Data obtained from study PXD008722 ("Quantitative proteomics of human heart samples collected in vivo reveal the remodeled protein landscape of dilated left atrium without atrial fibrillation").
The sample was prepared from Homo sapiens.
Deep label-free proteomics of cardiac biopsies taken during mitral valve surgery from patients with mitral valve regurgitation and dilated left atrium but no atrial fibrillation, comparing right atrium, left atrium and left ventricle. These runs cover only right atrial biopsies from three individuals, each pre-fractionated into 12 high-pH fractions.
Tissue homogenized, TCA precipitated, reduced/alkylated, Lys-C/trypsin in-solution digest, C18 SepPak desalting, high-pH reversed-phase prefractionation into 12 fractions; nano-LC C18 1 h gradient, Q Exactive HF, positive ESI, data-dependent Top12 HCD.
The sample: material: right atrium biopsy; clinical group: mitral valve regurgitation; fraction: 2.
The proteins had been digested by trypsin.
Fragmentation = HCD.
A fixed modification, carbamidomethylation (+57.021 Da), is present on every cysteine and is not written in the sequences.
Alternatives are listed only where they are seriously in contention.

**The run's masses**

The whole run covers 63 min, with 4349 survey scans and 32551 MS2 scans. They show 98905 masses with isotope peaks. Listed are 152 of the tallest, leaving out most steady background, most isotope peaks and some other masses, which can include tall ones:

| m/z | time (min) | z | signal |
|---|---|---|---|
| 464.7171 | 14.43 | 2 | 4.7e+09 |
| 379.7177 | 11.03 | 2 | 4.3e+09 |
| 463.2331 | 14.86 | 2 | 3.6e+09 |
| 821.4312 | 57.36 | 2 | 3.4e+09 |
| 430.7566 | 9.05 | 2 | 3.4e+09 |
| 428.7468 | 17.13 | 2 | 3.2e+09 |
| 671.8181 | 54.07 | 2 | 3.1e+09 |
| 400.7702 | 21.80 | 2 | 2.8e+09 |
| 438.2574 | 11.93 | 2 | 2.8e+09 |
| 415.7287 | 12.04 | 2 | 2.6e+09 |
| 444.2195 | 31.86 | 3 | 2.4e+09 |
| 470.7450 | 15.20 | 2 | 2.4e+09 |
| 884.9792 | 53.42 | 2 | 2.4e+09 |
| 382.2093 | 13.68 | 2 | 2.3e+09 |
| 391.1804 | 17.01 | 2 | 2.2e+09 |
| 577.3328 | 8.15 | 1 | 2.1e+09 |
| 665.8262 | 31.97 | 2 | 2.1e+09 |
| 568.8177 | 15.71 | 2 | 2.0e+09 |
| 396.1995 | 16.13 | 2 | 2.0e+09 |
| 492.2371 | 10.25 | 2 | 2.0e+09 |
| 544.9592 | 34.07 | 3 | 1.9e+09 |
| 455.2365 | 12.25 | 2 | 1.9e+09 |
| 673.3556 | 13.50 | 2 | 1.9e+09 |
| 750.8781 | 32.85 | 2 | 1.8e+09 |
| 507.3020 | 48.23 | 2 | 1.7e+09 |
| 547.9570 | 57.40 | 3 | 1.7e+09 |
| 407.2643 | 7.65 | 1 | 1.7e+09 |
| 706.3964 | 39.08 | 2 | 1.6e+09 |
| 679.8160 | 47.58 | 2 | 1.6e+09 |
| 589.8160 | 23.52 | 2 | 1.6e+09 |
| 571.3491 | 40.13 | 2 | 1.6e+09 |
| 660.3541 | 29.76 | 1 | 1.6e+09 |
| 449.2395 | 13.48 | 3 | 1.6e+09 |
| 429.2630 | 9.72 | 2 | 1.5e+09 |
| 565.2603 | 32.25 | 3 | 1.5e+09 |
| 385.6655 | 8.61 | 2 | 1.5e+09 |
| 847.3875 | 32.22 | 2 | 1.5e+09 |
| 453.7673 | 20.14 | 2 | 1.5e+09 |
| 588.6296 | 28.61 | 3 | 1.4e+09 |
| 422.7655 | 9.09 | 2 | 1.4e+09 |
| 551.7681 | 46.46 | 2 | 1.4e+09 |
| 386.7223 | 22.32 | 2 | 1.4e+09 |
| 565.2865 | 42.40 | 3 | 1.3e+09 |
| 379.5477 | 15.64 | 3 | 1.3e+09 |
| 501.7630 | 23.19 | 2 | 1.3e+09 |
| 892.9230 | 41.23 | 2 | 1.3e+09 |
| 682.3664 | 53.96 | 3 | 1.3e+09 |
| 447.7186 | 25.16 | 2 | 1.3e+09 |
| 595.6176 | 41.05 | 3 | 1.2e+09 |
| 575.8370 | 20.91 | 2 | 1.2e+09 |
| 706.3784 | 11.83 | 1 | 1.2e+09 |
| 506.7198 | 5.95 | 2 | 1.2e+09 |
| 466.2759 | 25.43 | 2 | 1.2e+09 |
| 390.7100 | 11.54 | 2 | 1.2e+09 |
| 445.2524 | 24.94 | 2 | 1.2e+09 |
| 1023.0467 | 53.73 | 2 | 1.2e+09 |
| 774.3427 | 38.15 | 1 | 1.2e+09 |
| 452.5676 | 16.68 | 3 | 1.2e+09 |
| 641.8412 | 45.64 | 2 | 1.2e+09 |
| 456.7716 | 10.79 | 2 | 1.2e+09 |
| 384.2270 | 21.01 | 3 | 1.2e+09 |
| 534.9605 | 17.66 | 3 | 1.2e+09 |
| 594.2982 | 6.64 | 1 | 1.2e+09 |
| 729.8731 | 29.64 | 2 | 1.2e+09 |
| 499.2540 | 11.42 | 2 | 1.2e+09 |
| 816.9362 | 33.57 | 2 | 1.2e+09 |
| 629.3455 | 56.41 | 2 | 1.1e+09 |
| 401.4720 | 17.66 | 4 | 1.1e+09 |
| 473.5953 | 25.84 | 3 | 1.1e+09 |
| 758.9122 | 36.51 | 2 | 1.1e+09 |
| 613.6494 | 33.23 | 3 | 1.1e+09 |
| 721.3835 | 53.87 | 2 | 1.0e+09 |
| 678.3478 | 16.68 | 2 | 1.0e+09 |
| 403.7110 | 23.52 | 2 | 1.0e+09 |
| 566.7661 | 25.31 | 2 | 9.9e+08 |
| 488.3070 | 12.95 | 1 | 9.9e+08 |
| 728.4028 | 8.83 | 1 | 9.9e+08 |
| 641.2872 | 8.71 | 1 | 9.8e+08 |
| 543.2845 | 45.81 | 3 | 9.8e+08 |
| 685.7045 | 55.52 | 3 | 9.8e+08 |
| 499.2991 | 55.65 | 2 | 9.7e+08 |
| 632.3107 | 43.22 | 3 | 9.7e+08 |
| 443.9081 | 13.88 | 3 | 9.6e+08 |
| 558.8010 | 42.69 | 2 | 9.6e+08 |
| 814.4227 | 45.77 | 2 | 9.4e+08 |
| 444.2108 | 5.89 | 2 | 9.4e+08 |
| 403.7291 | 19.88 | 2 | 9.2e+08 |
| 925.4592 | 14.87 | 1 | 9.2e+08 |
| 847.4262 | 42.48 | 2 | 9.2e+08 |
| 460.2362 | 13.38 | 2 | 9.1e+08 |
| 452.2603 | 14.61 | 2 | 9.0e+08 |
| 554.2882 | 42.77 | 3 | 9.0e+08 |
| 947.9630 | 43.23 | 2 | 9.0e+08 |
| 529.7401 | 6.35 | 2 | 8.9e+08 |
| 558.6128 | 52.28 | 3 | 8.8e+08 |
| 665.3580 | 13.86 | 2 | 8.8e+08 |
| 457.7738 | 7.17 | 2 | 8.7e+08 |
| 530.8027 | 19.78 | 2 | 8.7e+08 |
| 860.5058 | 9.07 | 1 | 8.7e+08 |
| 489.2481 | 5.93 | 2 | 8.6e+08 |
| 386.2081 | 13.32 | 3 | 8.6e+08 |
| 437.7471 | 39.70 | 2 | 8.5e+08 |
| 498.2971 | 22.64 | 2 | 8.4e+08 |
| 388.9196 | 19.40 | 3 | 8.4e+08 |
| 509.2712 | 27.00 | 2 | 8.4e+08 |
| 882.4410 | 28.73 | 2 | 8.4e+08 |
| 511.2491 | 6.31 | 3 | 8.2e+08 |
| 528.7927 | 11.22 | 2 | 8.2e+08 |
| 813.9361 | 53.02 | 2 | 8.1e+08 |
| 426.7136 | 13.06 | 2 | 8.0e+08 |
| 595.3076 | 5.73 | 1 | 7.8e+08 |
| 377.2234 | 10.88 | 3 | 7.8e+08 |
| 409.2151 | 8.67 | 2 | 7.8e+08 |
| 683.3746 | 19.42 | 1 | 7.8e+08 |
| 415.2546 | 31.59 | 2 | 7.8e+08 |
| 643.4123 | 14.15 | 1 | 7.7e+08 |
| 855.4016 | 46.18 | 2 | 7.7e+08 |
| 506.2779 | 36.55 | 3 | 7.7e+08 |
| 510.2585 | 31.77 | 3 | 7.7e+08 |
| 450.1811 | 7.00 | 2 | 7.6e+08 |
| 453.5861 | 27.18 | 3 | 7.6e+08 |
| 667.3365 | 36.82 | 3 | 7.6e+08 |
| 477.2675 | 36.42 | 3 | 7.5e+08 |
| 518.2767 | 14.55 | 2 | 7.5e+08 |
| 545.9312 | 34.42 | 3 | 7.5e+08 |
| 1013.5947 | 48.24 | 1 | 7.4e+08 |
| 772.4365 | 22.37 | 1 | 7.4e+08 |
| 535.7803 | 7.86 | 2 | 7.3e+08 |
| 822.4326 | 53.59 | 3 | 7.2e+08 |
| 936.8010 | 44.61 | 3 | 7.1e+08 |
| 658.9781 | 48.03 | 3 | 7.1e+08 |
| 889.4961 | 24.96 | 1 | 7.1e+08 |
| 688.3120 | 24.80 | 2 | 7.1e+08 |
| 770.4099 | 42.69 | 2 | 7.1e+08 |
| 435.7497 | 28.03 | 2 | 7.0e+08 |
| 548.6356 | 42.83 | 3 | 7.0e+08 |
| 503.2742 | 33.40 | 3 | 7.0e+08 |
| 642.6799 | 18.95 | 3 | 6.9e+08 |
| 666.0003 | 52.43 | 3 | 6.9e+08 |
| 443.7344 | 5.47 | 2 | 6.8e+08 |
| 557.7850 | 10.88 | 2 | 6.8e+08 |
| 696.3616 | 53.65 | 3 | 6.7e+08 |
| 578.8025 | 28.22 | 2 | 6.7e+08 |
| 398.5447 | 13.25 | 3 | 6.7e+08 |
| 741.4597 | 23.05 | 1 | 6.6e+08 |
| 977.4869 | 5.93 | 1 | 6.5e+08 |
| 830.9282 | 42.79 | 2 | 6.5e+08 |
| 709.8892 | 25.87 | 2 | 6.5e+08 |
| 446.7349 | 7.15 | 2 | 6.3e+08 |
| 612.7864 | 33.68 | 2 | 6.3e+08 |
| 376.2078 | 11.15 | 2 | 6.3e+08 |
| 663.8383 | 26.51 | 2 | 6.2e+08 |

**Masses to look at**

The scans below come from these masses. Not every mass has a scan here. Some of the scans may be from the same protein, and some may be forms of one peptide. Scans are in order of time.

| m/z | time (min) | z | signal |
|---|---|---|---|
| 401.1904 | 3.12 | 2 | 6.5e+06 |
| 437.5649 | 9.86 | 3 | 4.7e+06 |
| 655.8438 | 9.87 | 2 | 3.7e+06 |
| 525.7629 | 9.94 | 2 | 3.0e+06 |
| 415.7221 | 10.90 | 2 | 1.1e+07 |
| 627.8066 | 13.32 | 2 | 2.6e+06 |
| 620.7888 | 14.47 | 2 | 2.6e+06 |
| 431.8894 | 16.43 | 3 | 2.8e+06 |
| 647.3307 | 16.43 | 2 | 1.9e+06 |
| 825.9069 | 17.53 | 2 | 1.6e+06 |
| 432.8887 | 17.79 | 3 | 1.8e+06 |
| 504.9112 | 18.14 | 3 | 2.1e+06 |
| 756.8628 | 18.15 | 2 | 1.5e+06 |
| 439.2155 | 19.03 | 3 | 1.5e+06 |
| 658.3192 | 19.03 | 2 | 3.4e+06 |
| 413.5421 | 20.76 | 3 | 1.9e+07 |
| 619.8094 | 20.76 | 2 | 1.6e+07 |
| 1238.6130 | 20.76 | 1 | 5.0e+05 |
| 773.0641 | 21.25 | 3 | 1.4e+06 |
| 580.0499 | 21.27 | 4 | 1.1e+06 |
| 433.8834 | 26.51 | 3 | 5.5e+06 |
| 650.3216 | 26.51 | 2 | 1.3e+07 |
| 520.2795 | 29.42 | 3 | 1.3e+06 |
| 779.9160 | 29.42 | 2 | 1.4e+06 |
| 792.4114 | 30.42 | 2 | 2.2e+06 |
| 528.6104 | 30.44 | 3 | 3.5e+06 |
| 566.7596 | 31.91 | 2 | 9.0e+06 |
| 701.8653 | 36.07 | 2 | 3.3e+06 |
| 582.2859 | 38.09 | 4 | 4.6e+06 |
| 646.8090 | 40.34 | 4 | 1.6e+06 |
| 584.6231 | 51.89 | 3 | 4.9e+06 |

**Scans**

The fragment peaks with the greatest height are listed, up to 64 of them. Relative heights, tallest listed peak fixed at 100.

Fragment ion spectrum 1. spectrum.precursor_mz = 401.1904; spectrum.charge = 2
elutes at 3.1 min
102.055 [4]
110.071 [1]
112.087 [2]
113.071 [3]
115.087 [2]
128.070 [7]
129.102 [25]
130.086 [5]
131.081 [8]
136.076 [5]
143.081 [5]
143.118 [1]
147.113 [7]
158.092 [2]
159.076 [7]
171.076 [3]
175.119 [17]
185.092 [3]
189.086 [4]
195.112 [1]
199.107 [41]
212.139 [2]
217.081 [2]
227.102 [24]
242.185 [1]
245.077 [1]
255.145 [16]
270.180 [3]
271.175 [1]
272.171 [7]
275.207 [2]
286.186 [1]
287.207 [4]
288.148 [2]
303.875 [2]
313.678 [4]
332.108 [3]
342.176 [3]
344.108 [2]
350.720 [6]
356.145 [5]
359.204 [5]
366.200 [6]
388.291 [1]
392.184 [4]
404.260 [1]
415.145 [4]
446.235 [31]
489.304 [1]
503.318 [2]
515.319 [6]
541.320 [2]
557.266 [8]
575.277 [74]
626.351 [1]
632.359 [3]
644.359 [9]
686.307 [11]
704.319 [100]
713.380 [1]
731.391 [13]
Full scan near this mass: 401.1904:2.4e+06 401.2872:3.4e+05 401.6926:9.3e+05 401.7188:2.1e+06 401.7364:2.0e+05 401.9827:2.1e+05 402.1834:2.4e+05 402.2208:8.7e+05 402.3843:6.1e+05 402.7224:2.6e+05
Peaks accounted for: y1+ +R 175.12 | y2+ +P 272.17 | y3+ +S 359.20 | y4+ +S 446.24 | y5+ +E 575.28 | y6+ +E 704.32 | b2+ +PE 227.10 | b3+ +E 356.15 | y1-NH3+ 158.09 | y2-NH3+ 255.15 | y3-NH3+ 342.18 | y5-H2O+ 557.27 | y6-H2O+ 686.31 | a2+ 199.11 | p-H2O++ 392.18 | int. SP 185.09 | int. ES-CO 189.09 | int. ES 217.08 | Imm-E 102.06 | Imm-R-NH3 112.09
Candidate: PEESSPR (prob. 99%)
Source protein: Monoglyceride lipase (MGLL, Q99685)

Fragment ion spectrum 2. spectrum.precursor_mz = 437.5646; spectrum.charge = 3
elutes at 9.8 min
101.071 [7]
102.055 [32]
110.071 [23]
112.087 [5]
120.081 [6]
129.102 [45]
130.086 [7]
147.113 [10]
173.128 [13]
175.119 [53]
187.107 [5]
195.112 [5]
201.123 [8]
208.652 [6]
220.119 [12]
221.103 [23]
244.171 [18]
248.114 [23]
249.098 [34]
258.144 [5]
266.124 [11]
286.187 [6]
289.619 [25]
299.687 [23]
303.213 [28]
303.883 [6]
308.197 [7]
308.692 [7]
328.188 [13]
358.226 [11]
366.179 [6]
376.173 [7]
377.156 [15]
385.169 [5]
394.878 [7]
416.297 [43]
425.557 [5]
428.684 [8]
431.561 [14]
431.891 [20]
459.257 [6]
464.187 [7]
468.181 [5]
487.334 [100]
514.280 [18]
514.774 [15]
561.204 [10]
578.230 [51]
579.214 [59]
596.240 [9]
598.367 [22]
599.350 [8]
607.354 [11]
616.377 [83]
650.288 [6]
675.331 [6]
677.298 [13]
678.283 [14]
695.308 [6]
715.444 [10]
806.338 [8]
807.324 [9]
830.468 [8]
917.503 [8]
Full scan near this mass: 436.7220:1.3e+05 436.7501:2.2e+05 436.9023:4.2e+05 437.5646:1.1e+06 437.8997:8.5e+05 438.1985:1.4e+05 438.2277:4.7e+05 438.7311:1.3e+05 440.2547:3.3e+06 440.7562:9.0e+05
Peaks accounted for: y1+ +R 175.12 | y2+ +K 303.21 | y3+ +L 416.30 | y3++ 208.65 | y4+ +A 487.33 | y4++ 244.17 | y5+ +E 616.38 | y5++ 308.69 | y6+ +V 715.44 | y6++ 358.23 | y7+ +D 830.47 | y8+ +S 917.50 | y8++ 459.26 | y10+++ +HQ 394.88 | b2+ +QH 266.12 | b5+ +QSD 596.24 | b6+ +V 695.31 | y2-NH3+ 286.19 | y5-H2O+ 598.37 | y5-NH3+ 599.35 | y5-H2O++ 299.69 | y9-H2O++ 514.28 | y9-NH3++ 514.77 | b2-H2O+ 248.11 | b2-NH3+ 249.10 | b3-H2O+ 376.17 | b3-NH3+ 377.16 | b4-NH3+ 464.19 | b5-H2O+ 578.23 | b5-NH3+ 579.21 | b5-H2O++ 289.62 | b6-H2O+ 677.30 | b6-NH3+ 678.28 | b7-H2O+ 806.34 | b7-NH3+ 807.32 | a1+ 101.07 | p-H2O+++ 431.56 | p-NH3+++ 431.89 | int. HQSD 468.18 | Imm-E 102.06 | Imm-H 110.07 | Imm-R-NH3 112.09
Candidate: QHQSDVEALKR (prob. 99%)
Source protein: TRIO and F-actin-binding protein (TRIOBP, Q9H2D6)

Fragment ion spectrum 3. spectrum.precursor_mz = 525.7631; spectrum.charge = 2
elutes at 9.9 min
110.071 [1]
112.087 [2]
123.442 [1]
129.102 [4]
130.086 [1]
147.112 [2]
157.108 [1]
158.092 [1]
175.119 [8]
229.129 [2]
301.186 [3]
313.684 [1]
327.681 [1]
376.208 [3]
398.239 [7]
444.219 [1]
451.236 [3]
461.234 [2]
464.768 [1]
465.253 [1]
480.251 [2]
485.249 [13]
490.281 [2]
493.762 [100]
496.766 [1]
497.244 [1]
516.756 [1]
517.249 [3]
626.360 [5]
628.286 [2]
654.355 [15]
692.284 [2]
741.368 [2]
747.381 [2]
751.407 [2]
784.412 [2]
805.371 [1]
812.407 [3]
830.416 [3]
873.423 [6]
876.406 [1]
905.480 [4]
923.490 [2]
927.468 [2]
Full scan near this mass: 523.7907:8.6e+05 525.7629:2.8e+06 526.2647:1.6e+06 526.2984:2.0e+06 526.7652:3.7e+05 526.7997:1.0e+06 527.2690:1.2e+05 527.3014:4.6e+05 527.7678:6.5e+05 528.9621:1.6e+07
Peaks accounted for: y1+ +R 175.12 | y4+ +MIA 490.28 | y6+ +QE 747.38 | b5+ 692.28 | b6+ +I 805.37 | b7+ +A 876.41 | y1-H2O+ 157.11 | y1-NH3+ 158.09 | y2-NH3+ 229.13 | y7-CH4SO+ 830.42 | b4-CH4SO+ 497.24 | b5-CH4SO+ 628.29 | b6-CH4SO+ 741.37 | b7-CH4SO+ 812.41 | p-CH4SO++ 493.76 | p-H2O++ 516.76 | p-NH3++ 517.25 | Imm-R-NH3 112.09
Candidate: RM(+15.99)QEMIAR (prob. 90%)
Source protein: Septin-2 (SEPTIN2, Q15019)
Probably mixed in: ASERPLPPGK [z=2] - y1+ 147.11 | y3+ 301.19 | y4+ 398.24 | b4+ 444.22 | b6+ 654.36 | b7+ 751.41 | b9+ 905.48

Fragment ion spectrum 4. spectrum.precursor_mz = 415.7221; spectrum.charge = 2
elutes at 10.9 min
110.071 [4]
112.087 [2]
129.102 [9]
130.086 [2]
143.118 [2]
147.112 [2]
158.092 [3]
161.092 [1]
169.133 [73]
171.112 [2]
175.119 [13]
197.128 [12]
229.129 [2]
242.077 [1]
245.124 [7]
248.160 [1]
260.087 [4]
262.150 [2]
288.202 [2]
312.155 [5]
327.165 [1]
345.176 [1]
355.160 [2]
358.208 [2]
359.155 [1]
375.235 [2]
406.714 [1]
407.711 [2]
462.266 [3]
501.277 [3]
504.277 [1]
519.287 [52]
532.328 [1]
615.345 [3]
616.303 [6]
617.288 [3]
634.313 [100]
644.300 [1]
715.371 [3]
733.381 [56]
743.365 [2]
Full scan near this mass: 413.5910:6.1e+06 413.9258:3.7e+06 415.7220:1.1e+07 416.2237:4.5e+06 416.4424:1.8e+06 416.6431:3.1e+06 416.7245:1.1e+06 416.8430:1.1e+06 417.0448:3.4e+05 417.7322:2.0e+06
Peaks accounted for: y1+ +R 175.12 | y2+ +S 262.15 | y3+ +I 375.24 | y4+ +S 462.27 | y5+ +G 519.29 | y6+ +D 634.31 | y7+ +V 733.38 | b2+ +PV 197.13 | b3+ +D 312.16 | y1-NH3+ 158.09 | y2-NH3+ 245.12 | y3-NH3+ 358.21 | y5-H2O+ 501.28 | y6-H2O+ 616.30 | y6-NH3+ 617.29 | y7-H2O+ 715.37 | a2+ 169.13 | p-H2O++ 406.71 | int. DGS-H2O 242.08 | int. DGS 260.09 | int. GSIS 345.18 | int. VDGS 359.16 | Imm-R-NH3 112.09
Candidate: PVDGSISR (prob. 99%)
Source protein: Phosphoglucomutase-1 (PGM1, P36871)

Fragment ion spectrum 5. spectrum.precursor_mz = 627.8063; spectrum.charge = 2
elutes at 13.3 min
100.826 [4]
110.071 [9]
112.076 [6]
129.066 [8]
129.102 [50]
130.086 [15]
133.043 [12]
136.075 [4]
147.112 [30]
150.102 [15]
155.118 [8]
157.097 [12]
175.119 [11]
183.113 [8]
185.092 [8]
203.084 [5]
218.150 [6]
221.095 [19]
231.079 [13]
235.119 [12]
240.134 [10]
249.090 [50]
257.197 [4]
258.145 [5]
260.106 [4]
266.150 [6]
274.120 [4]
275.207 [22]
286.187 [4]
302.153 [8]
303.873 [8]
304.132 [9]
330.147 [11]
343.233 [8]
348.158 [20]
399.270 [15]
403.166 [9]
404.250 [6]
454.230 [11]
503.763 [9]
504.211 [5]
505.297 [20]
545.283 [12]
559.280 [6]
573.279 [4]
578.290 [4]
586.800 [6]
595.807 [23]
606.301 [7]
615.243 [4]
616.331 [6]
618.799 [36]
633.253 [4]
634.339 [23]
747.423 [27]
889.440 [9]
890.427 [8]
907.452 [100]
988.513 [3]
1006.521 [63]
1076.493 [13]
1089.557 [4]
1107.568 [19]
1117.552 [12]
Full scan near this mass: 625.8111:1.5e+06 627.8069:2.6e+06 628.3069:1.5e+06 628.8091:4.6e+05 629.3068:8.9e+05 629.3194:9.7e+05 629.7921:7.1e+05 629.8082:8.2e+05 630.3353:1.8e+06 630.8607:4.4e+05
Peaks accounted for: y1+ +K 147.11 | y2+ +K 275.21 | y3+ +E 404.25 | y4+ +T 505.30 | y5+ +E 634.34 | y6+ +L 747.42 | y7+ +C 907.45 | y7++ 454.23 | y8+ +V 1006.52 | y8++ 503.76 | y9+ +T 1107.57 | b2+ +M(+15.99)T 249.09 | b3+ +V 348.16 | y1-H2O+ 129.10 | y1-NH3+ 130.09 | y2-H2O+ 257.20 | y5-H2O+ 616.33 | y7-H2O+ 889.44 | y7-NH3+ 890.43 | y8-H2O+ 988.51 | y9-H2O+ 1089.56 | y9-H2O++ 545.28 | b2-CH4SO+ 185.09 | b2-H2O+ 231.08 | b3-H2O+ 330.15 | a2+ 221.10 | p-CH4SO++ 595.81 | p-H2O++ 618.80 | int. EK-H2O 240.13 | int. EK 258.15 | int. VC 260.11 | int. CL 274.12 | int. CLE 403.17 | int. CLET 504.21 | Imm-C(cam) 133.04
Candidate: M(+15.99)TVCLETEKK (prob. 99%)
Source protein: Biliverdin reductase A (BLVRA, P53004)

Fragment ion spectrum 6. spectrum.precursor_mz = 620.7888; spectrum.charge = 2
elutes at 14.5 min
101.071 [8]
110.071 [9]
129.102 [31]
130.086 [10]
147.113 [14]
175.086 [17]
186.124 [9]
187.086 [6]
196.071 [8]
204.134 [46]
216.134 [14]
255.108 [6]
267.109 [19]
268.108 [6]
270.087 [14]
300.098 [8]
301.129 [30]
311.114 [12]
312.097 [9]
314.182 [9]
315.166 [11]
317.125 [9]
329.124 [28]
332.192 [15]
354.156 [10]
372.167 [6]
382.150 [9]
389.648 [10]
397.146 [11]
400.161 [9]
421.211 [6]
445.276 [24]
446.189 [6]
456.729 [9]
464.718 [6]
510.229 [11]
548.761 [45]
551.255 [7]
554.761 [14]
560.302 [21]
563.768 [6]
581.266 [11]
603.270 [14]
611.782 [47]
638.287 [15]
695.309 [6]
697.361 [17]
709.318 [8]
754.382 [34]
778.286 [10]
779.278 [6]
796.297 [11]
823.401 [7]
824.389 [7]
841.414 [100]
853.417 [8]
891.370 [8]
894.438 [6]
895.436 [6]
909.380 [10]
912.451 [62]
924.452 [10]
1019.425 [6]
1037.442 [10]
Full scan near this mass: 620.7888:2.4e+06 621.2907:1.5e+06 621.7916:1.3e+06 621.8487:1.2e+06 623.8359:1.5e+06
Peaks accounted for: y1+ +K 147.11 | y2+ +G 204.13 | y3+ +Q 332.19 | y4+ +L 445.28 | y5+ +D 560.30 | y6+ +H 697.36 | y7+ +G 754.38 | y8+ +S 841.41 | y8++ 421.21 | y9+ +A 912.45 | y9++ 456.73 | b2+ +(+27.99)-NW 329.12 | b3+ +A 400.16 | b7+ 796.30 | b8+ +L 909.38 | b9+ +Q 1037.44 | y1-H2O+ 129.10 | y1-NH3+ 130.09 | y2-H2O+ 186.12 | y3-H2O+ 314.18 | y3-NH3+ 315.17 | y8-H2O+ 823.40 | y8-NH3+ 824.39 | y9-H2O+ 894.44 | b2-H2O+ 311.11 | b2-NH3+ 312.10 | b3-H2O+ 382.15 | b7-H2O+ 778.29 | b7-NH3+ 779.28 | b7-H2O++ 389.65 | b8-H2O+ 891.37 | b8-H2O++ 446.19 | b9-H2O+ 1019.43 | a2+ 301.13 | a3+ 372.17 | p-H2O++ 611.78 | int. SGHD 397.15 | Imm-Q 101.07 | Imm-H 110.07 | y9-H2O+ iso1 895.44
Candidate: (+27.99)-NWASGHDLQGK (prob. 45%); or something unlisted (prob. 55%)
Source protein: NADH dehydrogenase [ubiquinone] 1 alpha subcomplex subunit 7 (NDUFA7, O95182), if the peptide is right

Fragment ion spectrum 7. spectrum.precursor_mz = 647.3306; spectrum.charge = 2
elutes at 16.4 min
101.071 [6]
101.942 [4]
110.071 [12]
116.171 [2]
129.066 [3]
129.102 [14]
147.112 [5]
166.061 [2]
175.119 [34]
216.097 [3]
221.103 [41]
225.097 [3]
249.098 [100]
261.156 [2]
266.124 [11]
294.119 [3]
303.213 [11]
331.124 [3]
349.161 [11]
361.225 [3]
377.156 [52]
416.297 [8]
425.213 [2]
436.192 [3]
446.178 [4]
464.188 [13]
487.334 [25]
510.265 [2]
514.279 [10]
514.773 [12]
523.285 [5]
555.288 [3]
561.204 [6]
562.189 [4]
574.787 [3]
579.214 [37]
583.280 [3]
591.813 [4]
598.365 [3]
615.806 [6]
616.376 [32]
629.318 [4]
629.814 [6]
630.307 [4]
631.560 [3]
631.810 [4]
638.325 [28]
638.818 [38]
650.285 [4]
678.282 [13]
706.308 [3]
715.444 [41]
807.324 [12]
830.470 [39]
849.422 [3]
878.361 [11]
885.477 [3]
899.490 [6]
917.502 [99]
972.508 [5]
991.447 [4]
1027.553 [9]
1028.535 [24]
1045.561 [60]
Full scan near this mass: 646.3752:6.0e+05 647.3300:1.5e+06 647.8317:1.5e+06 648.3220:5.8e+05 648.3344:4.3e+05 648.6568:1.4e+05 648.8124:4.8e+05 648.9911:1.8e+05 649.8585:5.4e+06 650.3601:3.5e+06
Relative to scan 2, this peptide measures about 17.03 Da lighter. Recurring here: that scan's y1+, y2+, y3+, y4+, y5+, y6+, y7+ and y8+. Moved by the same mass: that scan's b2+ to 249.10, b5+ to 579.21, b6+ to 678.28.
Peaks accounted for: y1+ +R 175.12 | y2+ +K 303.21 | y3+ +L 416.30 | y4+ +A 487.33 | y5+ +E 616.38 | y6+ +V 715.44 | y7+ +D 830.47 | y8+ +S 917.50 | y9+ +Q 1045.56 | y9++ 523.29 | y10++ +H 591.81 | b2+ +(-17.03)-QH 249.10 | b3+ +Q 377.16 | b4+ +S 464.19 | b5+ +D 579.21 | b6+ +V 678.28 | b7+ +E 807.32 | b8+ +A 878.36 | b9+ +L 991.45 | y5-H2O+ 598.37 | y8-H2O+ 899.49 | y9-H2O+ 1027.55 | y9-NH3+ 1028.54 | y9-H2O++ 514.28 | y9-NH3++ 514.77 | b4-H2O+ 446.18 | b5-H2O+ 561.20 | b5-NH3+ 562.19 | a2+ 221.10 | a3+ 349.16 | a4+ 436.19 | a6+ 650.29 | p-H2O++ 638.33 | p-NH3++ 638.82 | int. QS 216.10 | int. HQ 266.12 | int. QSD 331.12 | Imm-Q 101.07 | Imm-H 110.07
Candidate: (-17.03)-QHQSDVEALKR (prob. 99%)
Source protein: TRIO and F-actin-binding protein (TRIOBP, Q9H2D6)

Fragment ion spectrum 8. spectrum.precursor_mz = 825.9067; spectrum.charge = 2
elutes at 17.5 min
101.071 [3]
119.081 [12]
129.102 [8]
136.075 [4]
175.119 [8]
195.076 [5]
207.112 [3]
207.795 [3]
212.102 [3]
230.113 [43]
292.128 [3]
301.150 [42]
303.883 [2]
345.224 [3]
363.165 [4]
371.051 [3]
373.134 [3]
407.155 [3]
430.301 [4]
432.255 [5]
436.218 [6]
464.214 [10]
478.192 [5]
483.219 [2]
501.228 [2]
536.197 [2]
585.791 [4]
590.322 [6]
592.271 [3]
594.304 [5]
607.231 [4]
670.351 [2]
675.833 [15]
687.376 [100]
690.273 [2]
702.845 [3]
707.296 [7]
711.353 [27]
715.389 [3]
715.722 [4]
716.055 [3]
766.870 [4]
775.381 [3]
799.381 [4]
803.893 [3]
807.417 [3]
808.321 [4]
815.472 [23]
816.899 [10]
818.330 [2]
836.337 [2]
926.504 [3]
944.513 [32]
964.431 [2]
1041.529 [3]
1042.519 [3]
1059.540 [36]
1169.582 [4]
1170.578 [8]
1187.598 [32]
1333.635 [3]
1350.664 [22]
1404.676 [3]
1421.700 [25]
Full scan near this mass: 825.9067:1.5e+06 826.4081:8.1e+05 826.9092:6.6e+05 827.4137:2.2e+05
Peaks accounted for: y1+ +R 175.12 | y3+ +GL 345.22 | y4+ +S 432.26 | y6+ +GT 590.32 | y7+ +P 687.38 | y8+ +K 815.47 | y9+ +Q(+0.98) 944.51 | y10+ +D 1059.54 | y11+ +Q 1187.60 | y11++ 594.30 | y12+ +Y 1350.66 | y12++ 675.83 | y13+ +A 1421.70 | y13++ 711.35 | y14++ +Q 775.38 | b2+ +TQ 230.11 | b3+ +A 301.15 | b4+ +Y 464.21 | b5+ +Q 592.27 | b6+ +D 707.30 | b7+ +Q(+0.98) 836.34 | b8+ +K 964.43 | y7-NH3+ 670.35 | y9-H2O+ 926.50 | y10-H2O+ 1041.53 | y10-NH3+ 1042.52 | y11-H2O+ 1169.58 | y11-NH3+ 1170.58 | y11-NH3++ 585.79 | y12-NH3+ 1333.64 | y13-NH3+ 1404.68 | y13-NH3++ 702.85 | y14-NH3++ 766.87 | b2-H2O+ 212.10 | b6-NH3+ 690.27 | b7-H2O+ 818.33 | a4+ 436.22 | p-H2O++ 816.90 | int. YQ 292.13 | int. QAY 363.17 | int. QDQ(+0.98) 373.13 | int. YQD 407.16 | int. AYQD 478.19 | int. QDQ(+0.98)K 501.23 | int. YQDQ(+0.98) 536.20 | Imm-Q 101.07 | Imm-Y 136.08
Candidate: TQAYQDQ(+0.98)KPGTSGLR (prob. 99%)
Source protein: Phosphoglucomutase-1 (PGM1, P36871)

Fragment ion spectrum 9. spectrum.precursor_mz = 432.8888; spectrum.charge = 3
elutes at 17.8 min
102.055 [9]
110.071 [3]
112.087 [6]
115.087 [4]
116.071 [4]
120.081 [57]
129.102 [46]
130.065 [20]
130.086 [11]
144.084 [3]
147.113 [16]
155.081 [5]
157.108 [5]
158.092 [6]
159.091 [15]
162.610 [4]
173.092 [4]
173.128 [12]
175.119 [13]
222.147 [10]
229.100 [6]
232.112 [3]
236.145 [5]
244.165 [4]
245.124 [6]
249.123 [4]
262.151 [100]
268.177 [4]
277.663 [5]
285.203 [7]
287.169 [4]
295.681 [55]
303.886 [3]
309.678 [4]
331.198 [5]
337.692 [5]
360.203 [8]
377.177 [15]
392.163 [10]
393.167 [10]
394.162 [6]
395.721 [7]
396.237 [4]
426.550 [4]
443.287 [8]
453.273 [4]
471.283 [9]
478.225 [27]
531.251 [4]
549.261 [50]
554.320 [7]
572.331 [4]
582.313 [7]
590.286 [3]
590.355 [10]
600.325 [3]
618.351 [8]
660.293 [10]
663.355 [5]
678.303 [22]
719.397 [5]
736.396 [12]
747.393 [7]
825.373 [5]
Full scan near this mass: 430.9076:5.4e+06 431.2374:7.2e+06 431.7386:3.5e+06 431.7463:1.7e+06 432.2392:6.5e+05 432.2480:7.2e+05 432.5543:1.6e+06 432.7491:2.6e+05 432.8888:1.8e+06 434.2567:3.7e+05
Peaks accounted for: y1+ +R 175.12 | y2+ +S 262.15 | y3+ +D 377.18 | y4+ +T 478.23 | y5+ +A 549.26 | y6+ +E 678.30 | y7+ +F 825.37 | b2+ +RK 285.20 | b3+ +W 471.28 | b3++ 236.15 | b4+ +F 618.35 | b4++ 309.68 | b5+ +E 747.39 | y1-H2O+ 157.11 | y1-NH3+ 158.09 | y2-NH3+ 245.12 | y5-H2O+ 531.25 | y6-H2O+ 660.29 | b2-NH3+ 268.18 | b3-H2O+ 453.27 | a3+ 443.29 | a4+ 590.36 | a5+ 719.40 | p-H2O+++ 426.55 | int. AT-H2O 155.08 | int. AT 173.09 | Imm-E 102.06 | Imm-R-NH3 112.09 | Imm-F 120.08 | Imm-W 159.09
Candidate: RKWFEATDSR via the M+1 peak (prob. 99%)
Source protein: TRIO and F-actin-binding protein (TRIOBP, Q9H2D6)

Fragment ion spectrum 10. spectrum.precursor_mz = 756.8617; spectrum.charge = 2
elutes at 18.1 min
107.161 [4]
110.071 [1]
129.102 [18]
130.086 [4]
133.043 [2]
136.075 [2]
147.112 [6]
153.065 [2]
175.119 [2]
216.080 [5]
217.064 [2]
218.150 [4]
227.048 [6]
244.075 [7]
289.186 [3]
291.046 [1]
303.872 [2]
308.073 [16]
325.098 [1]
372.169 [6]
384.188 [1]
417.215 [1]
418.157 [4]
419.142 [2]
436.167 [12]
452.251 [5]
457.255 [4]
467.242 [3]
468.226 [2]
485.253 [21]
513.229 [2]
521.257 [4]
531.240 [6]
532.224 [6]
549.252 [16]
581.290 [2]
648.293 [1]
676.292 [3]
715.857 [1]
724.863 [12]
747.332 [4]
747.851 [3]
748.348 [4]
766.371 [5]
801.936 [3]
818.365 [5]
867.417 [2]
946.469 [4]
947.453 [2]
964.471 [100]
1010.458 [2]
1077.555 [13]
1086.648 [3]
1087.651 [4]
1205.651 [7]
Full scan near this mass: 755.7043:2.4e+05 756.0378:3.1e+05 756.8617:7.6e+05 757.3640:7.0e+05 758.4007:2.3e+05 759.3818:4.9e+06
Peaks accounted for: y1+ +K 147.11 | y2+ +A 218.15 | y3+ +A 289.19 | y4+ +Y 452.25 | y5+ +E 581.29 | y7+ +GQ 766.37 | y8+ +T 867.42 | y9+ +P 964.47 | y10+ +I 1077.56 | y11+ +K 1205.65 | b2+ +CM(+15.99) 308.07 | b3+ +K 436.17 | b4+ +I 549.25 | b9++ 531.24 | b11++ +YA 648.29 | y1-H2O+ 129.10 | y1-NH3+ 130.09 | y9-H2O+ 946.47 | y9-NH3+ 947.45 | b2-CH4SO+ 244.08 | b3-CH4SO+ 372.17 | b3-H2O+ 418.16 | b3-NH3+ 419.14 | b4-CH4SO+ 485.25 | b4-NH3+ 532.22 | a1+ 133.04 | a4+ 521.26 | p-CH4SO++ 724.86 | p-H2O++ 747.85 | p-NH3++ 748.35 | int. PTGQ 384.19 | int. PTGQE 513.23 | int. PTGQEY 676.29 | Imm-Y 136.08
Candidate: CM(+15.99)KIPTGQEYAAK (prob. 99%)
Source protein: Calcium/calmodulin-dependent protein kinase type II subunit delta (CAMK2D, Q13557)

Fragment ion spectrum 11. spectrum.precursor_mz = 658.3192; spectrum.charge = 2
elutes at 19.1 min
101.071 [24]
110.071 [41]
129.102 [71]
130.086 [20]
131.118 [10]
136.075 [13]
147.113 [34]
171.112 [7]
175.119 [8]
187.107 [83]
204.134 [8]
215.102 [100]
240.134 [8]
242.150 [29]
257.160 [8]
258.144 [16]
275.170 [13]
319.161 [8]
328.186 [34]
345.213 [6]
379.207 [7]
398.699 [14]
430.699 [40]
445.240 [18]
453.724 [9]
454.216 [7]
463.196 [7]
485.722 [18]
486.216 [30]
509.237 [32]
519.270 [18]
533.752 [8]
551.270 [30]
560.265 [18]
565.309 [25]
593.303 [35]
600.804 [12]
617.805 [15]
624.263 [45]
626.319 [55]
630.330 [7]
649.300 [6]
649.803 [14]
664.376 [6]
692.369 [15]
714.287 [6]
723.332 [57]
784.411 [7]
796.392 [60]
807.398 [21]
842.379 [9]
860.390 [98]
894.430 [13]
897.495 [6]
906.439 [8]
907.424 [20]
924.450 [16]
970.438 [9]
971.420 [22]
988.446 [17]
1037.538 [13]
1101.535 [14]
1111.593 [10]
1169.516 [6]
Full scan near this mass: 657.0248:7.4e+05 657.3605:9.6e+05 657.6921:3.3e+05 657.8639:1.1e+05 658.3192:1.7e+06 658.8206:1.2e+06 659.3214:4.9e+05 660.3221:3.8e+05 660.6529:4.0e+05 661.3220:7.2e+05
Peaks accounted for: y1+ +K 147.11 | y2+ +Q 275.17 | y4+ +SM(+15.99) 509.24 | y5+ +D 624.26 | y6+ +V 723.33 | y7+ +H 860.39 | y7++ 430.70 | y8+ +Q 988.45 | y9+ +L 1101.54 | y9++ 551.27 | y10++ +V 600.80 | b2+ +DV 215.10 | b3+ +L 328.19 | b5+ +QH 593.30 | b6+ +V 692.37 | b7+ +D 807.40 | b8+ +S 894.43 | b10+ +M(+15.99)Q 1169.52 | y1-H2O+ 129.10 | y1-NH3+ 130.09 | y2-H2O+ 257.16 | y2-NH3+ 258.14 | y4-CH4SO+ 445.24 | y5-CH4SO+ 560.27 | y7-CH4SO+ 796.39 | y7-H2O+ 842.38 | y7-CH4SO++ 398.70 | y8-CH4SO+ 924.45 | y8-H2O+ 970.44 | y8-NH3+ 971.42 | y8-H2O++ 485.72 | y8-NH3++ 486.22 | y9-CH4SO+ 1037.54 | y9-CH4SO++ 519.27 | a2+ 187.11 | a5+ 565.31 | a6+ 664.38 | p-CH4SO++ 626.32 | p-NH3++ 649.80 | int. LQ 242.15 | int. LQH 379.21 | Imm-Q 101.07 | Imm-H 110.07
Candidate: DVLQHVDSM(+15.99)QK (prob. 99%)
Source protein: Monoglyceride lipase (MGLL, Q99685)

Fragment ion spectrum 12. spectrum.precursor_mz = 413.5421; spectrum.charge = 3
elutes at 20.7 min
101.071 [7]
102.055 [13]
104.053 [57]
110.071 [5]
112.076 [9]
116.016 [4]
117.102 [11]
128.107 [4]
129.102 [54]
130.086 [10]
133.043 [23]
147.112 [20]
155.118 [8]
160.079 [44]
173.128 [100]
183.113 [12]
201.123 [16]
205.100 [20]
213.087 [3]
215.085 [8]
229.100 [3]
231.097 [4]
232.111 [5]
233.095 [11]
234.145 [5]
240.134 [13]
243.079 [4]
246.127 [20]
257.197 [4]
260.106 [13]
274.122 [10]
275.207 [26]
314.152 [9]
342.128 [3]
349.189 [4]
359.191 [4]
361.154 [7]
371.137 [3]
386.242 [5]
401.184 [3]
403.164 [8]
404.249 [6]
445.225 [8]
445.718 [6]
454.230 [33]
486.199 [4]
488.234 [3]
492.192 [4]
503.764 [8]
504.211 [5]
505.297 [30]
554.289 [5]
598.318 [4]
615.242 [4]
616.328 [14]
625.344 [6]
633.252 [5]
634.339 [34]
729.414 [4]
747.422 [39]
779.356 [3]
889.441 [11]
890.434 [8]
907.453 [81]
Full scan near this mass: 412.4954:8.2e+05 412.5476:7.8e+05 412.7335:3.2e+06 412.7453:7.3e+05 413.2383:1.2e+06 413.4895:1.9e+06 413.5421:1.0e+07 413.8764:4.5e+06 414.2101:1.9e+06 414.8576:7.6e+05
Relative to scan 5, the neutral mass is about 15.99 Da lighter. The peaks in common include that scan's y2+, y3+, y4+, y5+, y6+, y7+, y7++ and y8++. Shifted by that mass: scan 5's b2+ to 233.10.
Peaks accounted for: y1+ +K 147.11 | y2+ +K 275.21 | y3+ +E 404.25 | y4+ +T 505.30 | y5+ +E 634.34 | y6+ +L 747.42 | y7+ +C 907.45 | y7++ 454.23 | y8++ +V 503.76 | y9++ +T 554.29 | b2+ +MT 233.10 | b4+ +VC 492.19 | y1-H2O+ 129.10 | y1-NH3+ 130.09 | y2-H2O+ 257.20 | y3-H2O+ 386.24 | y5-H2O+ 616.33 | y6-H2O+ 729.41 | y7-H2O+ 889.44 | y7-NH3+ 890.43 | y7-H2O++ 445.23 | y7-NH3++ 445.72 | b2-H2O+ 215.09 | b3-H2O+ 314.15 | a2+ 205.10 | int. TV-CO 173.13 | int. TV-H2O 183.11 | int. TV 201.12 | int. ET-H2O 213.09 | int. ET 231.10 | int. VC-CO 232.11 | int. CL-CO 246.13 | int. VC 260.11 | int. CL 274.12 | int. TEK 359.19 | int. TVC 361.15 | int. CLE 403.16 | int. ETEK 488.23 | int. CLET 504.21 | Imm-E 102.06 | Imm-M 104.05 | Imm-C(cam) 133.04
Candidate: MTVCLETEKK (prob. 99%)
Source protein: Biliverdin reductase A (BLVRA, P53004)

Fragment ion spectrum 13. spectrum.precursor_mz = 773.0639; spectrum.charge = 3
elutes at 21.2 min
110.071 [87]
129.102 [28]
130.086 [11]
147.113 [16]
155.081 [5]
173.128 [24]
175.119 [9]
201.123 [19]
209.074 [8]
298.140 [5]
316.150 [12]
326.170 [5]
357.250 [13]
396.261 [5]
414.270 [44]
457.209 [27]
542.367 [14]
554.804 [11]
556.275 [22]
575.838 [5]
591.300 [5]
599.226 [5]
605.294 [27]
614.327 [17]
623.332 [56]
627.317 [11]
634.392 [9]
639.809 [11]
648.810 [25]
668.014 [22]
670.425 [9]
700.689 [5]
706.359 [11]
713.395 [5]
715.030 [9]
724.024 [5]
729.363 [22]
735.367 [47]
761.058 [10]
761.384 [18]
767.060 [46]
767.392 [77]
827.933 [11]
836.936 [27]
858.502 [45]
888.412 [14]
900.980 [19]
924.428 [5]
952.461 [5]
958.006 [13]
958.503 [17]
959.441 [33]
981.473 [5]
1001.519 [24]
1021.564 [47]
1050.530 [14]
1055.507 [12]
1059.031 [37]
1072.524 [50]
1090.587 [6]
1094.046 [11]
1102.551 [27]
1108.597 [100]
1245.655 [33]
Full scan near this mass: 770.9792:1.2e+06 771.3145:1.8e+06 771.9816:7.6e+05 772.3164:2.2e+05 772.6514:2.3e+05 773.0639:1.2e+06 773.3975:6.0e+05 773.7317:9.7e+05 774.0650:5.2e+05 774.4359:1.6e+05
Peaks accounted for: y1+ +K 147.11 | y3+ +PL 357.25 | y4+ +G 414.27 | y5+ +K 542.37 | y6+ +Q 670.43 | y8+ +ST 858.50 | y9+ +Y 1021.56 | y10+ +S 1108.60 | y10++ 554.80 | y11+ +H 1245.66 | y11++ 623.33 | y15++ 836.94 | y16++ +K 900.98 | y17++ +N 958.01 | y18++ +S 1001.52 | y18+++ 668.01 | y19++ +D 1059.03 | y19+++ 706.36 | y20++ +S 1102.55 | y20+++ 735.37 | b2+ +LS 201.12 | b3+ +D 316.15 | b8+ 888.41 | b9+ +A 959.44 | b10+ +L 1072.52 | b11++ +H 605.29 | b12++ +S 648.81 | b17++ 952.46 | y1-H2O+ 129.10 | y1-NH3+ 130.09 | y4-H2O+ 396.26 | y10-H2O+ 1090.59 | y11-H2O++ 614.33 | y15-H2O++ 827.93 | y19-NH3++ 1050.53 | y20-NH3++ 1094.05 | b3-H2O+ 298.14 | b10-NH3+ 1055.51 | b12-H2O++ 639.81 | a2+ 173.13 | p-H2O+++ 767.06 | p-NH3+++ 767.39 | int. GP 155.08 | Imm-H 110.07 | y17++ iso1 958.50
Candidate: LSDSNKENALHSYSTQKGPLK (prob. 99%)
Source protein: TRIO and F-actin-binding protein (TRIOBP, Q9H2D6)

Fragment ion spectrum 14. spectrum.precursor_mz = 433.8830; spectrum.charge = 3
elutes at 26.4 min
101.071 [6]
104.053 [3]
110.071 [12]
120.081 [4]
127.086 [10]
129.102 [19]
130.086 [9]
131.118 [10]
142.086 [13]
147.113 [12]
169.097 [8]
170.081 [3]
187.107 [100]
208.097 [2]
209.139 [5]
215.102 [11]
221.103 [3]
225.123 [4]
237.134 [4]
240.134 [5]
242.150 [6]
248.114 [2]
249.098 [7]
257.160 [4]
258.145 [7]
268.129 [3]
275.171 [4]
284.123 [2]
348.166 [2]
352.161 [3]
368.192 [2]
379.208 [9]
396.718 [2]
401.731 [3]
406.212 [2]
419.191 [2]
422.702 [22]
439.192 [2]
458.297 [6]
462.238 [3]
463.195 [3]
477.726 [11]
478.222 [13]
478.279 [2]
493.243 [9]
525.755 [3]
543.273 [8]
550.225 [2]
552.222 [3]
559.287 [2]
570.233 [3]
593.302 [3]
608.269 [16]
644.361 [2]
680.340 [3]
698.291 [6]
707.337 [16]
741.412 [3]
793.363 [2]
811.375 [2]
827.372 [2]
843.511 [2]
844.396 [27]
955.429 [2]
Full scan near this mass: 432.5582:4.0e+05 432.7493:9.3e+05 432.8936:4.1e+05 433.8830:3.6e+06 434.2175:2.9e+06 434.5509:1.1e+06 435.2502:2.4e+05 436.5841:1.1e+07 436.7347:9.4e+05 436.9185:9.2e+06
Compared with scan 11, this peptide measures about 16.00 Da lighter. Recurring here: that scan's b2+, b5+, y1+ and y2+. Shifted by that mass, divided by the ion's charge: that scan's y4+ to 493.24, y5+ to 608.27, y6+ to 707.34, y7+ to 844.40, y7++ to 422.70.
Peaks accounted for: y1+ +K 147.11 | y2+ +Q 275.17 | y3+ +M 406.21 | y4+ +S 493.24 | y5+ +D 608.27 | y6+ +V 707.34 | y7+ +H 844.40 | y7++ 422.70 | y9++ +LQ 543.27 | b2+ +DV 215.10 | b5+ +LQH 593.30 | y1-H2O+ 129.10 | y1-NH3+ 130.09 | y2-H2O+ 257.16 | y2-NH3+ 258.15 | y7-NH3+ 827.37 | y8-NH3+ 955.43 | y8-H2O++ 477.73 | y8-NH3++ 478.22 | a2+ 187.11 | int. HV-CO 209.14 | int. HV 237.13 | int. LQ 242.15 | int. HVD 352.16 | int. LQH 379.21 | int. HVDS 439.19 | int. VLQH 478.28 | Imm-Q 101.07 | Imm-M 104.05 | Imm-H 110.07
Candidate: DVLQHVDSMQK (prob. 99%)
Source protein: Monoglyceride lipase (MGLL, Q99685)

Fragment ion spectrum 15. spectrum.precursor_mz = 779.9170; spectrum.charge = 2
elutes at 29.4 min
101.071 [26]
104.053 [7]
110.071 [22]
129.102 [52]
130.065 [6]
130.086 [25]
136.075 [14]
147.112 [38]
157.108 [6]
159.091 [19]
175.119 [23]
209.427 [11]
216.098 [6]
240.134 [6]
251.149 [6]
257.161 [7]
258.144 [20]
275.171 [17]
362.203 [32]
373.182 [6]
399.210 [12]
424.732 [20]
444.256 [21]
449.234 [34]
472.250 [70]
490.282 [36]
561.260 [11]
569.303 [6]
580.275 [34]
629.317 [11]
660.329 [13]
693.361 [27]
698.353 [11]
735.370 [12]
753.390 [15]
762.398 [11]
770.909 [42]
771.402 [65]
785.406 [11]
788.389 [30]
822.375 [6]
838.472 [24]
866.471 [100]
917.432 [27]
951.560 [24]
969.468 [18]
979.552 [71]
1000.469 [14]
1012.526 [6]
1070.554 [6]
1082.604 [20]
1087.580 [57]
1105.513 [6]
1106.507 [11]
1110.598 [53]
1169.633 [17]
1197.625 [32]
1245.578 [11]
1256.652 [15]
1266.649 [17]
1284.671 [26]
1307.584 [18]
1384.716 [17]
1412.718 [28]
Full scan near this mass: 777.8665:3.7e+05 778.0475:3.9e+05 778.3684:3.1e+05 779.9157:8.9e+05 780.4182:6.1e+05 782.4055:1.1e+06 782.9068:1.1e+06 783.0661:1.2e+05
Peaks accounted for: y1+ +K 147.11 | y2+ +Q 275.17 | y3+ +S 362.20 | y4+ +S 449.23 | y5+ +M 580.28 | y6+ +I 693.36 | y10+ 1087.58 | b3+ +RES 373.18 | b4+ +V 472.25 | b5+ +P 569.30 | b7+ +PS 753.39 | b8+ +I 866.47 | b9+ +I 979.55 | b9++ 490.28 | b10+ +M 1110.60 | b11+ +S 1197.63 | b12+ +S 1284.67 | b13+ +Q 1412.72 | y1-H2O+ 129.10 | y1-NH3+ 130.09 | y2-H2O+ 257.16 | y2-NH3+ 258.14 | y10-NH3+ 1070.55 | y11-NH3+ 1169.63 | y12-NH3+ 1256.65 | y13-H2O+ 1384.72 | b7-H2O+ 735.37 | b8-H2O++ 424.73 | b12-H2O+ 1266.65 | b13-NH3++ 698.35 | a4+ 444.26 | a8+ 838.47 | a9+ 951.56 | a10+ 1082.60 | p-H2O++ 770.91 | p-NH3++ 771.40 | int. SQ 216.10 | Imm-Q 101.07 | Imm-M 104.05
Candidate: RESVPPSIIMSSQK (prob. 99%)
Source protein: NADH dehydrogenase [ubiquinone] 1 alpha subcomplex subunit 7 (NDUFA7, O95182)

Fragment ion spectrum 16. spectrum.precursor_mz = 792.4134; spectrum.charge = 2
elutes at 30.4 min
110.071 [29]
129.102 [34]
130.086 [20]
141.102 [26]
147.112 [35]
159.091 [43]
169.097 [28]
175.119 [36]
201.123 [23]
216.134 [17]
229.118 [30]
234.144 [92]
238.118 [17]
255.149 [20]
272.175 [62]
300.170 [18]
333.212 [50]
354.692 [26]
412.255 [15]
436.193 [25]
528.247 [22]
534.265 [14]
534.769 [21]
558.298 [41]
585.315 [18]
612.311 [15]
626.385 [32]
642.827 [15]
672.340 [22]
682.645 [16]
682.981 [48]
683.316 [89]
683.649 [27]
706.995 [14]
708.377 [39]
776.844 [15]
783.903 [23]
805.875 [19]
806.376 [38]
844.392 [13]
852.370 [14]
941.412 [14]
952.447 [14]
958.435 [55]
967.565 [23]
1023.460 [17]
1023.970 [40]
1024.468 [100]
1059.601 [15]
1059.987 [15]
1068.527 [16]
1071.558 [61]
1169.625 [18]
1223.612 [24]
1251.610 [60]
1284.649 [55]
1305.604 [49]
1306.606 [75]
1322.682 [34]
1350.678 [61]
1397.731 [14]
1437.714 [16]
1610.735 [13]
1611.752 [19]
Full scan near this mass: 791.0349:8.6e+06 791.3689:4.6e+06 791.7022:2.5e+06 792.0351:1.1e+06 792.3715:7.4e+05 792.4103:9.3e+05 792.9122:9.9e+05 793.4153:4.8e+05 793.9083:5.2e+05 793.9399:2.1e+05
Peaks accounted for: y1+ +K 147.11 | y2+ +S 234.14 | y3+ +V 333.21 | y6+ +PPV 626.39 | y9+ +ARN 967.57 | y11+ +SD 1169.63 | y11++ 585.32 | y12+ +D 1284.65 | y12++ 642.83 | y13+ +L 1397.73 | b2+ +WL 300.17 | b7+ 844.39 | b8+ +N 958.44 | b9++ +P 528.25 | b11+ +PV 1251.61 | b12+ +V 1350.68 | b13+ +S 1437.71 | y1-H2O+ 129.10 | y1-NH3+ 130.09 | y2-H2O+ 216.13 | b8-NH3+ 941.41 | a2+ 272.18 | a11+ 1223.61 | a12+ 1322.68 | p-NH3++ 783.90 | Imm-W 159.09
Candidate: WLDSDARNPPVVSK (prob. 99%)
Source protein: Bifunctional epoxide hydrolase 2 (EPHX2, P34913)

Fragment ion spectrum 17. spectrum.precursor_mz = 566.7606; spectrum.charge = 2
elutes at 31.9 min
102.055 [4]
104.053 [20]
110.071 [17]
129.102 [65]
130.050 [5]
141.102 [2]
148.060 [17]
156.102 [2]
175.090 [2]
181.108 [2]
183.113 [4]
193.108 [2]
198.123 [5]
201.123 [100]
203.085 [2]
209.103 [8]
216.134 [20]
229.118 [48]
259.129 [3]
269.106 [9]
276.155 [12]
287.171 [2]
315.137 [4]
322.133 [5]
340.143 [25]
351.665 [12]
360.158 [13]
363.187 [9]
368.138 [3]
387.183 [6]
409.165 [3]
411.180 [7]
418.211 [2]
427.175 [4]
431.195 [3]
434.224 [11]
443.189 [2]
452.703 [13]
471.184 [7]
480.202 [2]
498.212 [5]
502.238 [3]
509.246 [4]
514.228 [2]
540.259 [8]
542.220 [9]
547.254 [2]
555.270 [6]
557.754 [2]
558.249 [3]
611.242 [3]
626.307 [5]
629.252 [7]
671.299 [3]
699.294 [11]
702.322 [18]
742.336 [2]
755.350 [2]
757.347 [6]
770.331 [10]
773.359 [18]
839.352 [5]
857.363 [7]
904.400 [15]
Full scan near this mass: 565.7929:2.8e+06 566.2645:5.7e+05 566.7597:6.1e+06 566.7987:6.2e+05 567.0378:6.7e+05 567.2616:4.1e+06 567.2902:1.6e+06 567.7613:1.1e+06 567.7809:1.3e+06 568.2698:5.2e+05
Peaks accounted for: none made
Candidate: no reliable match

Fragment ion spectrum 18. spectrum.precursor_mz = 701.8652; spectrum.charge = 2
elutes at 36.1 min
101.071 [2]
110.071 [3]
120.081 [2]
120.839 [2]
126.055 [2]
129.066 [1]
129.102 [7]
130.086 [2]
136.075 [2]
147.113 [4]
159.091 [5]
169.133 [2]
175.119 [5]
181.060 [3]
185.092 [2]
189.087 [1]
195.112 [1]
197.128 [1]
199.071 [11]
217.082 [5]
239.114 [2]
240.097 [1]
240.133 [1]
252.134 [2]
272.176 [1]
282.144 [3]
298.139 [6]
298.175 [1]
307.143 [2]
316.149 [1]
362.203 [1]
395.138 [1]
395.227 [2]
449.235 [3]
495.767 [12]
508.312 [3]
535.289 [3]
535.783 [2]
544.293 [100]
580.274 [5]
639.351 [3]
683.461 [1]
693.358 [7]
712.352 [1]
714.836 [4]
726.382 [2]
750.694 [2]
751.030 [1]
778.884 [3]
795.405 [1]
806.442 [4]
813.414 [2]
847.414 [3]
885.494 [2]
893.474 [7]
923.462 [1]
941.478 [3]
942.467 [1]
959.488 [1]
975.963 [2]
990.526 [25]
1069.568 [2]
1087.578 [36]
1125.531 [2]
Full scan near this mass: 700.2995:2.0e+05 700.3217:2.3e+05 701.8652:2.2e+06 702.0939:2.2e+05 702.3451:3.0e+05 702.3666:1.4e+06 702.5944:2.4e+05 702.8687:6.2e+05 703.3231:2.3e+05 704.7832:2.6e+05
Compared with scan 15, this peptide measures about 156.10 Da lighter. The peaks in common include scan 15's y1+, y3+, y4+, y5+, y6+ and y10+. Moved by the same mass: scan 15's b3+ to 217.08 (b2+ here), b4+ to 316.15 (b3+ here).
Peaks accounted for: y1+ +K 147.11 | y3+ +SQ 362.20 | y4+ +S 449.24 | y5+ +M 580.27 | y6+ +I 693.36 | y7+ +I 806.44 | y8+ +S 893.47 | y9+ +P 990.53 | y9++ 495.77 | y10+ +P 1087.58 | y10++ 544.29 | b2+ +ES 217.08 | b3+ +V 316.15 | y1-H2O+ 129.10 | y1-NH3+ 130.09 | y10-H2O+ 1069.57 | y10-H2O++ 535.29 | y10-NH3++ 535.78 | b2-H2O+ 199.07 | b3-H2O+ 298.14 | a2+ 189.09 | int. VP-CO 169.13 | int. PS 185.09 | int. PP 195.11 | int. VP 197.13 | int. PPS 282.14 | int. PSI 298.18 | int. PPSI 395.23 | int. PPSII 508.31 | int. PPSIIM 639.35 | Imm-Q 101.07
Candidate: ESVPPSIIMSSQK (prob. 99%)
Source protein: NADH dehydrogenase [ubiquinone] 1 alpha subcomplex subunit 7 (NDUFA7, O95182)

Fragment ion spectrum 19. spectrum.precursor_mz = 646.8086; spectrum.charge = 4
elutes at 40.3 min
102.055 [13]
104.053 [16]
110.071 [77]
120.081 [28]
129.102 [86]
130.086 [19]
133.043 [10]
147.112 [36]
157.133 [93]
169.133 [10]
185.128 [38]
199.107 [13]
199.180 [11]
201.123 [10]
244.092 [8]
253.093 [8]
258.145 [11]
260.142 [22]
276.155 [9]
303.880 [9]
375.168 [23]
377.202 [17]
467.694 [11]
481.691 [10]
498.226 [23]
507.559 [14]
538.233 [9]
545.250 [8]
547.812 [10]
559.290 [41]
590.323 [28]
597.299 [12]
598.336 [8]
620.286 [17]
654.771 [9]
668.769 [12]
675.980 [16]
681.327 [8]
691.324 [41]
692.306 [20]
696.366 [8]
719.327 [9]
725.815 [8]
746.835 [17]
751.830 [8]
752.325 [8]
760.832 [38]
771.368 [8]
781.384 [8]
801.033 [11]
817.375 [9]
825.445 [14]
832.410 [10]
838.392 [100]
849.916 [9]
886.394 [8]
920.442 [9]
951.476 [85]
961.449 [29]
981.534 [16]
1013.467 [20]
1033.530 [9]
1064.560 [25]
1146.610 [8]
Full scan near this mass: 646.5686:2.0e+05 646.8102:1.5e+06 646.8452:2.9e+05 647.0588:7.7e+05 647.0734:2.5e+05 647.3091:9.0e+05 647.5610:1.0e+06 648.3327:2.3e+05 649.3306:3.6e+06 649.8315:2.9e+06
Peaks accounted for: y1+ +K 147.11 | y2+ +E 276.16 | y3+ +T 377.20 | y5+ +N(+0.98)Q 620.29 | y6+ +A 691.32 | y7+ +F 838.39 | y8+ +L 951.48 | y9+ +L 1064.56 | y11++ +CH 681.33 | y13++ +TV 781.38 | y14++ +H 849.92 | y17++ +PDD 1013.47 | y17+++ 675.98 | b2+ +AI 185.13 | b5+ +MKD 559.29 | b7+ +PD 771.37 | b8+ +D 886.39 | b12++ 692.31 | b13++ +H 760.83 | b13+++ 507.56 | b14++ +L 817.38 | b14+++ 545.25 | y1-H2O+ 129.10 | y1-NH3+ 130.09 | y2-H2O+ 258.15 | b13-H2O++ 751.83 | b13-NH3++ 752.33 | a2+ 157.13 | int. TV 201.12 | int. N(+0.98)Q 244.09 | int. DH 253.09 | int. MK 260.14 | int. MKD 375.17 | Imm-E 102.06 | Imm-M 104.05 | Imm-H 110.07 | Imm-F 120.08 | Imm-C(cam) 133.04
Candidate: AIMKDPDDHTVCHLLFAN(+0.98)QTEK (prob. 50%); or AIMKDPDDHTVCHLLFANQ(+0.98)TEK (prob. 45%)
The doubt is over which residue is modified.
Source protein: NADH-cytochrome b5 reductase 3 (CYB5R3, P00387)

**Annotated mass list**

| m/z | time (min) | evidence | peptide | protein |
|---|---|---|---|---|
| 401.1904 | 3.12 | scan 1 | PEESSPR | MGLL |
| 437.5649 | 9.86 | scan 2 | QHQSDVEALKR | TRIOBP |
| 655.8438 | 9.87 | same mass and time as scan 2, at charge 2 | QHQSDVEALKR | TRIOBP |
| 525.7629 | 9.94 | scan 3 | RM(+15.99)QEMIAR | SEPTIN2 |
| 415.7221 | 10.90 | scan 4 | PVDGSISR | PGM1 |
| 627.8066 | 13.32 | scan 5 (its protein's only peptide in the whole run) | M(+15.99)TVCLETEKK | BLVRA (rests on one peptide) |
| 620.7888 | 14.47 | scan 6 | (+27.99)-NWASGHDLQGK (only a guess) | NDUFA7, if the peptide is right |
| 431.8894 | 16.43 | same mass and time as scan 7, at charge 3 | (-17.03)-QHQSDVEALKR | TRIOBP |
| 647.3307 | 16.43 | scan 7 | (-17.03)-QHQSDVEALKR | TRIOBP |
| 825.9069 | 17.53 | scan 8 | TQAYQDQ(+0.98)KPGTSGLR | PGM1 |
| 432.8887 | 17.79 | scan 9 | RKWFEATDSR via the M+1 peak | TRIOBP |
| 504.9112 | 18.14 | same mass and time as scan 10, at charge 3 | CM(+15.99)KIPTGQEYAAK | CAMK2D |
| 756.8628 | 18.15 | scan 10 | CM(+15.99)KIPTGQEYAAK | CAMK2D |
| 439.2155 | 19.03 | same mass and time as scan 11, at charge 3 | DVLQHVDSM(+15.99)QK | MGLL |
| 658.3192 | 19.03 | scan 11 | DVLQHVDSM(+15.99)QK | MGLL |
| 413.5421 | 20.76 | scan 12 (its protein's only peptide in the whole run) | MTVCLETEKK | BLVRA (rests on one peptide) |
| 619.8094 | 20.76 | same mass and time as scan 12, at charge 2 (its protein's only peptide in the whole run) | MTVCLETEKK | BLVRA (rests on one peptide) |
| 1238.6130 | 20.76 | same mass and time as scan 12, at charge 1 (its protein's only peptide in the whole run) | MTVCLETEKK | BLVRA (rests on one peptide) |
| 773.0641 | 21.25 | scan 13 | LSDSNKENALHSYSTQKGPLK | TRIOBP |
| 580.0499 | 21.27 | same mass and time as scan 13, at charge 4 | LSDSNKENALHSYSTQKGPLK | TRIOBP |
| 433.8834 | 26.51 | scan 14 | DVLQHVDSMQK | MGLL |
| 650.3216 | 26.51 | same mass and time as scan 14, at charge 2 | DVLQHVDSMQK | MGLL |
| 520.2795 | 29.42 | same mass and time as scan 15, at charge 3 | RESVPPSIIMSSQK | NDUFA7 |
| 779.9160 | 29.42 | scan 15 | RESVPPSIIMSSQK | NDUFA7 |
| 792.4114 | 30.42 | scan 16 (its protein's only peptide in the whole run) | WLDSDARNPPVVSK | EPHX2 (rests on one peptide) |
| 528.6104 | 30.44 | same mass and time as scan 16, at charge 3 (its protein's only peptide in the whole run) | WLDSDARNPPVVSK | EPHX2 (rests on one peptide) |
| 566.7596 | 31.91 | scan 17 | unknown | - |
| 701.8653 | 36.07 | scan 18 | ESVPPSIIMSSQK | NDUFA7 |
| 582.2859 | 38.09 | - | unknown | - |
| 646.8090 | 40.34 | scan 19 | AIMKDPDDHTVCHLLFAN(+0.98)QTEK (site uncertain) | CYB5R3 |
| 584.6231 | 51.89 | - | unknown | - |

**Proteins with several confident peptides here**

- Scans 1, 11 and 14: 2 peptides of Monoglyceride lipase (MGLL, Q99685). These scans cover residues 2-8 and 99-109 of its 303 residues.
- Scans 2, 7, 9 and 13: 3 peptides of TRIO and F-actin-binding protein (TRIOBP, Q9H2D6). These scans cover residues 1897-1917, 1987-1996 and 2190-2200 of its 2365 residues.
- Scans 4 and 8: 2 peptides of Phosphoglucomutase-1 (PGM1, P36871). These scans cover residues 9-23 and 479-486 of its 562 residues.
- Scans 15 and 18: 2 peptides of NADH dehydrogenase [ubiquinone] 1 alpha subcomplex subunit 7 (NDUFA7, O95182). These scans cover residues 61-74 of its 113 residues. Scan 6 may belong here too.